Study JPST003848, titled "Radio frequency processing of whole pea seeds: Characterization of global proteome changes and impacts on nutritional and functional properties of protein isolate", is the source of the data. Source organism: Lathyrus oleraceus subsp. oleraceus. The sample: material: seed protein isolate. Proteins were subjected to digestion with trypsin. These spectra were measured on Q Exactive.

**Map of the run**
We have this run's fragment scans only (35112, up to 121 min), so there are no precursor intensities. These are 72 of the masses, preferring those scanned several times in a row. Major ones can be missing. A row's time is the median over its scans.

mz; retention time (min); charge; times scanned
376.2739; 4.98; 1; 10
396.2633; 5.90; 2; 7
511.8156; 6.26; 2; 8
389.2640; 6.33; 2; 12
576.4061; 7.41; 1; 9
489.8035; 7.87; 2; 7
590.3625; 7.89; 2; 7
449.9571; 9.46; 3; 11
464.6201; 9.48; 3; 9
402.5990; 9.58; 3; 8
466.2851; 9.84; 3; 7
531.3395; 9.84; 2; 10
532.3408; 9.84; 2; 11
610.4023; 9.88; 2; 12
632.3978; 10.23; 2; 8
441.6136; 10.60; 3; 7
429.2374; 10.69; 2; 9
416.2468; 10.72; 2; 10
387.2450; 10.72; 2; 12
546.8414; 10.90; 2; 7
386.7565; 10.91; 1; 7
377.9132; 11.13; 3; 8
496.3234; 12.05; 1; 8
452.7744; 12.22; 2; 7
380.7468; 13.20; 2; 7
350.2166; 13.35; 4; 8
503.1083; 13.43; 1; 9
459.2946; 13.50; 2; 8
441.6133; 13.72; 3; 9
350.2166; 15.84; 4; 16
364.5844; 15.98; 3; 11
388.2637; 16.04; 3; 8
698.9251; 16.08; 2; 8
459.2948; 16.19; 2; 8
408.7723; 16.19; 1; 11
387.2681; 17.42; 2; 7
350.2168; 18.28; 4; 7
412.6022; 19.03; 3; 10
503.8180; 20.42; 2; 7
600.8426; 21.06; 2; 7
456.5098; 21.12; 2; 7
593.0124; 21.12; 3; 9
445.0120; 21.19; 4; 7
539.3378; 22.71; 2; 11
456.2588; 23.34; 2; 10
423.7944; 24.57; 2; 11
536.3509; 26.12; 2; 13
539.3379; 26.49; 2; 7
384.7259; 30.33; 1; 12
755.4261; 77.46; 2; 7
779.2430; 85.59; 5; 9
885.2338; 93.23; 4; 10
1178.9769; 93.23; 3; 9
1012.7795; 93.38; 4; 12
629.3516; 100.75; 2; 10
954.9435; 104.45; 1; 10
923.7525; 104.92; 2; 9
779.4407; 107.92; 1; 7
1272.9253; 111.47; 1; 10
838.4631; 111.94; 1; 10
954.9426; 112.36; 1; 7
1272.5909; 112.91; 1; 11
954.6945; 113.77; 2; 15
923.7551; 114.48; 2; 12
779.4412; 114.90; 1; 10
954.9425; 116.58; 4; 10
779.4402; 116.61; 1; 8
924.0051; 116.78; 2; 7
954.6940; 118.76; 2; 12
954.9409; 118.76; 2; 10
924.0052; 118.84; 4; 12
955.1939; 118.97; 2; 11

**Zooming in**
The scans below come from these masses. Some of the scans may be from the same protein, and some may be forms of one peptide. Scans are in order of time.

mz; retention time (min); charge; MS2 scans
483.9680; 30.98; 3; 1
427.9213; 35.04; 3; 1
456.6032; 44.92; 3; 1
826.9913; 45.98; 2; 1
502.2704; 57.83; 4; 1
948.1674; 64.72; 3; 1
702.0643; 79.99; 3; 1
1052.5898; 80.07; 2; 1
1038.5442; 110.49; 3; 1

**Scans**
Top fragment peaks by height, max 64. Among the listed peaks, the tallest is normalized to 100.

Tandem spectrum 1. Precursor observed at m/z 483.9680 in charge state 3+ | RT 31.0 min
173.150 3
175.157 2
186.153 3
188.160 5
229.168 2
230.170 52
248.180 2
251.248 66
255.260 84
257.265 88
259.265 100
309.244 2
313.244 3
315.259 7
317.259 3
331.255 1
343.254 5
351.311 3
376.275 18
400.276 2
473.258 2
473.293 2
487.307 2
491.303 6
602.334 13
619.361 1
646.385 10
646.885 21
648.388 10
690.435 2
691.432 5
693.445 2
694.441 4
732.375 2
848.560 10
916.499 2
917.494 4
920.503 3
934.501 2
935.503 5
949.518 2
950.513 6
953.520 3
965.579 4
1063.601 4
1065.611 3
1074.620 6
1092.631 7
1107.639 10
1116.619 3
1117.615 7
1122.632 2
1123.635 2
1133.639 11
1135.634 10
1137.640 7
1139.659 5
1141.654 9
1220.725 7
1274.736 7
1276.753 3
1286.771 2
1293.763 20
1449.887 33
Proposed sequence: (+229.16)-LGSDK(+229.16)DK(+229.16)
Chance of being right: 90%
Source protein: Hyaluronan/mRNA-binding protein domain-containing protein (KIW84_033284, A0A9D4XWH1)
Identified fragments: 376.275 y1 | 491.303 y2 | 848.560 y3 | 1107.639 y6 | 343.254 b1 | 400.276 b2 | 487.307 b3 | 602.334 b4 | 1074.620 b6 | 473.293 y2-H2O | 315.259 a1 | 1449.887 precursor | 230.170 cleaved tag

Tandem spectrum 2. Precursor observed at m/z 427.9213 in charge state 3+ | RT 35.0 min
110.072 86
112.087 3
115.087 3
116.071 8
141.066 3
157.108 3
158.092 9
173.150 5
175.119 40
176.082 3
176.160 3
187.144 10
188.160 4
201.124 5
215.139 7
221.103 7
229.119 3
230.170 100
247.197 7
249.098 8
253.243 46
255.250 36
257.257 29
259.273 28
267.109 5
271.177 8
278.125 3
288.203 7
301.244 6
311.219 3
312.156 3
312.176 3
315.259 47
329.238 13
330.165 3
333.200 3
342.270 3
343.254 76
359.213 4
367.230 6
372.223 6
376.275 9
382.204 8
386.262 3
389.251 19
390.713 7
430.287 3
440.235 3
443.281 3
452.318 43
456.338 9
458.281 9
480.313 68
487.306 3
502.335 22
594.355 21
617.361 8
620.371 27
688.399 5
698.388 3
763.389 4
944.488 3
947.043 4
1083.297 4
Proposed sequence: (+229.16)-IHNADITLR
Chance of being right: 99%
Source protein: Developmentally regulated GTP binding protein 1 (DRG1, A8WE95)
Identified fragments: 175.119 y1 | 288.203 y2 | 389.251 y3 | 502.335 y4 | 617.361 y5 | 688.399 y6 | 343.254 b1 | 480.313 b2 | 594.355 b3 | 333.200 b4++ | 390.713 b5++ | 157.108 y1-H2O | 158.092 y1-NH3 | 271.177 y2-NH3 | 372.223 y3-NH3 | 763.389 b5-NH3 | 382.204 b5-NH3++ | 315.259 a1 | 452.318 a2 | 187.144 internal IT-CO | 201.124 internal DI-CO | 215.139 internal IT | 229.119 internal DI | 312.156 internal DIT-H2O | 330.165 internal DIT | 110.072 imm. H | 112.087 imm. R-NH3 | 230.170 cleaved tag

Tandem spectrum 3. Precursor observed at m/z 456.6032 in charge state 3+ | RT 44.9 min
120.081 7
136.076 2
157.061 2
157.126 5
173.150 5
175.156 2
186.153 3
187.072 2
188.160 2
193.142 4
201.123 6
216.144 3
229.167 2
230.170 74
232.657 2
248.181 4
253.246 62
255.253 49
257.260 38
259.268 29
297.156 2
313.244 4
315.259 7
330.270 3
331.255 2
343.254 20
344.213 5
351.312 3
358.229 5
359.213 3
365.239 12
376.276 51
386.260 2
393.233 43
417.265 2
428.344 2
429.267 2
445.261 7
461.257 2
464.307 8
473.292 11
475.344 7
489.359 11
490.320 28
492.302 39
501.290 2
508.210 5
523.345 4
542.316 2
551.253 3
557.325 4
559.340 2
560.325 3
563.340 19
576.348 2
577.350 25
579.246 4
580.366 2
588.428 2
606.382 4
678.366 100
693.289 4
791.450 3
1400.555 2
Proposed sequence: (+229.16)-YVADLSNK(+229.16)
Chance of being right: 99%
Source protein: Probable 6-phosphogluconolactonase (KIW84_052301, A0A9D4WRB9)
Identified fragments: 376.276 y1 | 490.320 y2 | 577.350 y3 | 393.233 b1 | 492.302 b2 | 563.340 b3 | 678.366 b4 | 791.450 b5 | 473.292 y2-NH3 | 559.340 y3-H2O | 560.325 y3-NH3 | 365.239 a1 | 464.307 a2 | 187.072 internal AD | 201.123 internal LS | 136.076 imm. Y | 230.170 cleaved tag

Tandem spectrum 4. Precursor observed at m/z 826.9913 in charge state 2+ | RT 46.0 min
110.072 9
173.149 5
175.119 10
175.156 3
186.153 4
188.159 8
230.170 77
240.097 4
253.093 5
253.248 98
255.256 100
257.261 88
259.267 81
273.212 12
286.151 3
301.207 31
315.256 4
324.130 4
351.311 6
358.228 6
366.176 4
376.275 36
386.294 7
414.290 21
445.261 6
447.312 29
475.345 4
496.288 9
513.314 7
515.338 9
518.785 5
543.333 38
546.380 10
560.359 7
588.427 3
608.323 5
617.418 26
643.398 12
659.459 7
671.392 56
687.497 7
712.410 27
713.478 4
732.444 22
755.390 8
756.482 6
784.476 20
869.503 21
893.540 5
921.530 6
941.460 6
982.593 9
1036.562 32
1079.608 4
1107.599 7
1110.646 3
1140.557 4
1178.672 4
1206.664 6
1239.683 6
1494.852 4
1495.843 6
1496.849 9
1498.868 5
Proposed sequence: (+229.16)-ALEQLHDAVAK(+229.16)
Chance of being right: 99%
Source protein: Superoxide dismutase (KIW84_052142, A0A9D5AH16)
Identified fragments: 376.275 y1 | 447.312 y2 | 546.380 y3 | 617.418 y4 | 732.444 y5 | 869.503 y6 | 982.593 y7 | 1110.646 y8 | 1239.683 y9 | 301.207 b1 | 414.290 b2 | 543.333 b3 | 671.392 b4 | 784.476 b5 | 921.530 b6 | 1036.562 b7 | 518.785 b7++ | 1107.599 b8 | 1206.664 b9 | 273.212 a1 | 386.294 a2 | 515.338 a3 | 643.398 a4 | 756.482 a5 | 893.540 a6 | 1079.608 a8 | 1178.672 a9 | 324.130 internal HDA | 366.176 internal LHD | 110.072 imm. H | 230.170 cleaved tag

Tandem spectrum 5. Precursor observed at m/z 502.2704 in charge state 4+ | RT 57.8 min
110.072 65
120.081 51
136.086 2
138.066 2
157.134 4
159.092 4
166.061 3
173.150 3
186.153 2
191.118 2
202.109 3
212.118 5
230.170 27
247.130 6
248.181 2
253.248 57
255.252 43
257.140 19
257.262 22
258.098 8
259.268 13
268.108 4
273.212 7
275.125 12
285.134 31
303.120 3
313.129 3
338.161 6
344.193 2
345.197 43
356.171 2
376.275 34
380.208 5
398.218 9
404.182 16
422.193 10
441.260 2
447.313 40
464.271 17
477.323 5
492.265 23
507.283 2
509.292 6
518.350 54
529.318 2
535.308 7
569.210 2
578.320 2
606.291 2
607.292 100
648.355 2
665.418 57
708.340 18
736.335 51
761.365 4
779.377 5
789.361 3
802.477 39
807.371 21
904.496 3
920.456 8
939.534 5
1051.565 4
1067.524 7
Proposed sequence: (+229.16)-DFDEALFHHFAAK(+229.16)
Chance of being right: 99%
Source protein: Heat shock 70 kDa protein 14 (KIW84_058227, A0A9D4X5D0)
Identified fragments: 376.275 y1 | 447.313 y2 | 518.350 y3 | 665.418 y4 | 802.477 y5 | 939.534 y6 | 345.197 b1 | 492.265 b2 | 607.292 b3 | 736.335 b4 | 807.371 b5 | 920.456 b6 | 1067.524 b7 | 789.361 b5-H2O | 464.271 a2 | 708.340 a4 | 779.377 a5 | 247.130 internal HH-CO | 257.140 internal FH-CO | 275.125 internal HH | 285.134 internal FH | 356.171 internal HFA | 398.218 internal LFH | 422.193 internal FHH | 110.072 imm. H | 120.081 imm. F | 230.170 cleaved tag

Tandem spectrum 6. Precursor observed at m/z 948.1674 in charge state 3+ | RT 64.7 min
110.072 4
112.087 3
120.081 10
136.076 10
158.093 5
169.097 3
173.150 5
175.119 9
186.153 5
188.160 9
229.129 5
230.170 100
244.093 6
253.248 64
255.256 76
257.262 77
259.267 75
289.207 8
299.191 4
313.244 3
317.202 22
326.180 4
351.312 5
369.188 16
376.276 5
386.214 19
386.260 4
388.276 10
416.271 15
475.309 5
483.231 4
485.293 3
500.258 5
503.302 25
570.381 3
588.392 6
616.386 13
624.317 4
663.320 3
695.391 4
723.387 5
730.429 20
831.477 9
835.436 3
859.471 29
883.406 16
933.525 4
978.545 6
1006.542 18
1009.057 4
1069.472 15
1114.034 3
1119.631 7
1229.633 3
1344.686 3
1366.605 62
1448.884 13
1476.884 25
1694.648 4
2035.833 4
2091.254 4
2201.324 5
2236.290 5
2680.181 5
Proposed sequence: (+229.16)-SVSINEFLK(+229.16)PAEGEGYYNPGGR
Chance of being right: 99%
Source protein: Hyaluronan/mRNA-binding protein domain-containing protein (KIW84_033284, A0A9D4XWH1)
Identified fragments: 175.119 y1 | 386.214 y4 | 500.258 y5 | 663.320 y6 | 883.406 y8 | 1069.472 y10 | 1366.605 y13 | 317.202 b1 | 416.271 b2 | 503.302 b3 | 616.386 b4 | 730.429 b5 | 859.471 b6 | 1006.542 b7 | 1119.631 b8 | 1476.884 b9 | 1009.057 b15++ | 158.093 y1-NH3 | 369.188 y4-NH3 | 483.231 y5-NH3 | 485.293 b3-H2O | 289.207 a1 | 388.276 a2 | 475.309 a3 | 588.392 a4 | 831.477 a6 | 978.545 a7 | 1448.884 a9 | 169.097 internal PA | 244.093 internal NE | 112.087 imm. R-NH3 | 120.081 imm. F | 136.076 imm. Y | 230.170 cleaved tag

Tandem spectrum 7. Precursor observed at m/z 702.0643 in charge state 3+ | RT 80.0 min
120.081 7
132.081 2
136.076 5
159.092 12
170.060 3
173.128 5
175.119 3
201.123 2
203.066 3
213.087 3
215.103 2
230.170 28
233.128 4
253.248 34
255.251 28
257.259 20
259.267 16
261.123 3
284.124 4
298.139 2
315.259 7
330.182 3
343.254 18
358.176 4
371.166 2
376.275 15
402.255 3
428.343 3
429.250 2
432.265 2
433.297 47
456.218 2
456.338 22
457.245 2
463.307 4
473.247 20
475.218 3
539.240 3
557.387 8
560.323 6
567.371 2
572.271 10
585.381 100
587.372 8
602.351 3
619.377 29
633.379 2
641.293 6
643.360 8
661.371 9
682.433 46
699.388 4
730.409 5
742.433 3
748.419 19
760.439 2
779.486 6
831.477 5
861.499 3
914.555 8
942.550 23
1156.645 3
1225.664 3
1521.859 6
Proposed sequence: (+229.16)-LLEPPYVDSIEWGK(+229.16)
Chance of being right: 99%
Source protein: Probable 6-phosphogluconolactonase (KIW84_052301, A0A9D4WRB9)
Identified fragments: 376.275 y1 | 433.297 y2 | 619.377 y3 | 748.419 y4 | 861.499 y5 | 343.254 b1 | 456.338 b2 | 585.381 b3 | 682.433 b4 | 779.486 b5 | 942.550 b6 | 1156.645 b8 | 602.351 y3-NH3 | 730.409 y4-H2O | 567.371 b3-H2O | 1225.664 b9-H2O | 315.259 a1 | 428.343 a2 | 557.387 a3 | 914.555 a6 | 173.128 internal SI-CO | 201.123 internal SI | 203.066 internal DS | 215.103 internal VD | 233.128 internal PY-CO | 261.123 internal PY | 358.176 internal PPY | 457.245 internal PPYV | 475.218 internal PYVD | 572.271 internal PPYVD | 136.076 imm. Y | 159.092 imm. W | 230.170 cleaved tag

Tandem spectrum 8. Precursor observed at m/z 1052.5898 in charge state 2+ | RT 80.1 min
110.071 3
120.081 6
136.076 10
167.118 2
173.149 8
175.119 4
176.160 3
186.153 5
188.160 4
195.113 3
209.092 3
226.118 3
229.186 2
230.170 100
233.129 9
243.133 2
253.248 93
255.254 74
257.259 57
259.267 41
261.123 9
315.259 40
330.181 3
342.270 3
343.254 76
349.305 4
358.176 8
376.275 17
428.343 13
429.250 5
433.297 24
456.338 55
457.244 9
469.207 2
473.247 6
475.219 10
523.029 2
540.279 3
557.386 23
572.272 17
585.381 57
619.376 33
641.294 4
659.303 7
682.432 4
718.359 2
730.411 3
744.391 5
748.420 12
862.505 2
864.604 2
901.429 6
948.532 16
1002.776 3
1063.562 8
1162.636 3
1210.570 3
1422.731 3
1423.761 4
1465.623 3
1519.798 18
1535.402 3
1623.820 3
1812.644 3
Same neutral mass as scan 7, at another charge and at about the same time. Recurring here: that scan's b1, b2, b3, b4, y1, y2, y3 and y4.
Proposed sequence: (+229.16)-LLEPPYVDSIEWGK(+229.16)
Chance of being right: 99%
Source protein: Probable 6-phosphogluconolactonase (KIW84_052301, A0A9D4WRB9)
Identified fragments: 376.275 y1 | 433.297 y2 | 619.376 y3 | 748.420 y4 | 948.532 y6 | 1063.562 y7 | 1162.636 y8 | 1519.798 y11 | 343.254 b1 | 456.338 b2 | 585.381 b3 | 682.432 b4 | 730.411 y4-H2O | 315.259 a1 | 428.343 a2 | 557.386 a3 | 167.118 internal PP-CO | 195.113 internal PP | 233.129 internal PY-CO | 243.133 internal LE | 261.123 internal PY | 358.176 internal PPY | 457.244 internal PPYV | 475.219 internal PYVD | 572.272 internal PPYVD | 659.303 internal PPYVDS | 136.076 imm. Y | 230.170 cleaved tag

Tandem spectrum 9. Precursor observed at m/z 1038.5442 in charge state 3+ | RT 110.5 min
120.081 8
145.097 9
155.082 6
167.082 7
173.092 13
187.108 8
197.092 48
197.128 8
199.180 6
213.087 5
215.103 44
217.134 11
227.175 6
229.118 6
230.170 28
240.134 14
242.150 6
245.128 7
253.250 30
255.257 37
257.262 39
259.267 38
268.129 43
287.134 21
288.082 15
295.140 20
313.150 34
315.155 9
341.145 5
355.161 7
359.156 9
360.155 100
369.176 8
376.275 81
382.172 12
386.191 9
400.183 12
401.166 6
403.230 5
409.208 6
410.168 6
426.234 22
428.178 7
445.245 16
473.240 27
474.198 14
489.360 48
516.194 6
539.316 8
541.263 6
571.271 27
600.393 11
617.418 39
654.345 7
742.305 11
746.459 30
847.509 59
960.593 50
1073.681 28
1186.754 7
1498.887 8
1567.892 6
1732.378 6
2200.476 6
Proposed sequence: (+42.01)-ATANPFDLLGDDVEDPSQLILTEQLK(+229.16)
Chance of being right: 90%
Source protein: Hyaluronan/mRNA-binding protein domain-containing protein (KIW84_033284, A0A9D4XWH1)
Identified fragments: 376.275 y1 | 489.360 y2 | 617.418 y3 | 746.459 y4 | 847.509 y5 | 960.593 y6 | 1073.681 y7 | 1186.754 y8 | 215.103 b2 | 400.183 b4 | 600.393 y3-NH3 | 197.092 b2-H2O | 268.129 b3-H2O | 382.172 b4-H2O | 742.305 b7-NH3 | 187.108 a2 | 145.097 internal TA-CO | 155.082 internal TA-H2O | 173.092 internal TA | 199.180 internal LL-CO | 213.087 internal DP | 217.134 internal PF-CO | 227.175 internal LL | 229.118 internal DL | 242.150 internal QL | 245.128 internal PF | 287.134 internal TAN | 288.082 internal GDD | 295.140 internal PSQ-H2O | 313.150 internal PSQ | 341.145 internal TEQ-H2O | 359.156 internal TEQ | 360.155 internal PFD | 401.166 internal LGDD | 426.234 internal PSQL | 428.178 internal DPSQ | 473.240 internal PFDL | 474.198 internal NPFD | 539.316 internal PSQLI | 120.081 imm. F | 230.170 cleaved tag

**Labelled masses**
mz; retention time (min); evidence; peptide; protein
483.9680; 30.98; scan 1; (+229.16)-LGSDK(+229.16)DK(+229.16); Hyaluronan/mRNA-binding protein domain-containing protein (A0A9D4XWH1)
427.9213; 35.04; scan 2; (+229.16)-IHNADITLR; DRG1
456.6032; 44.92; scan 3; (+229.16)-YVADLSNK(+229.16); Probable 6-phosphogluconolactonase (A0A9D4WRB9)
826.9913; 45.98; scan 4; (+229.16)-ALEQLHDAVAK(+229.16); Superoxide dismutase (A0A9D5AH16)
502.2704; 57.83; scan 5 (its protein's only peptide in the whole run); (+229.16)-DFDEALFHHFAAK(+229.16); Heat shock 70 kDa protein 14 (A0A9D4X5D0) (rests on one peptide)
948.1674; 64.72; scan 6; (+229.16)-SVSINEFLK(+229.16)PAEGEGYYNPGGR; Hyaluronan/mRNA-binding protein domain-containing protein (A0A9D4XWH1)
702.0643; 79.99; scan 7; (+229.16)-LLEPPYVDSIEWGK(+229.16); Probable 6-phosphogluconolactonase (A0A9D4WRB9)
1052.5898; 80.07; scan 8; (+229.16)-LLEPPYVDSIEWGK(+229.16); Probable 6-phosphogluconolactonase (A0A9D4WRB9)
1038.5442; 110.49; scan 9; (+42.01)-ATANPFDLLGDDVEDPSQLILTEQLK(+229.16); Hyaluronan/mRNA-binding protein domain-containing protein (A0A9D4XWH1)

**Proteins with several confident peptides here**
- Scans 1, 6 and 9: 3 peptides of Hyaluronan/mRNA-binding protein domain-containing protein (KIW84_033284, A0A9D4XWH1). These scans cover residues 2-27, 284-290 and 304-325 of its 366 residues.
- Scans 3, 7 and 8: 2 peptides of Probable 6-phosphogluconolactonase (KIW84_052301, A0A9D4WRB9). These scans cover residues 80-87 and 111-124 of its 309 residues.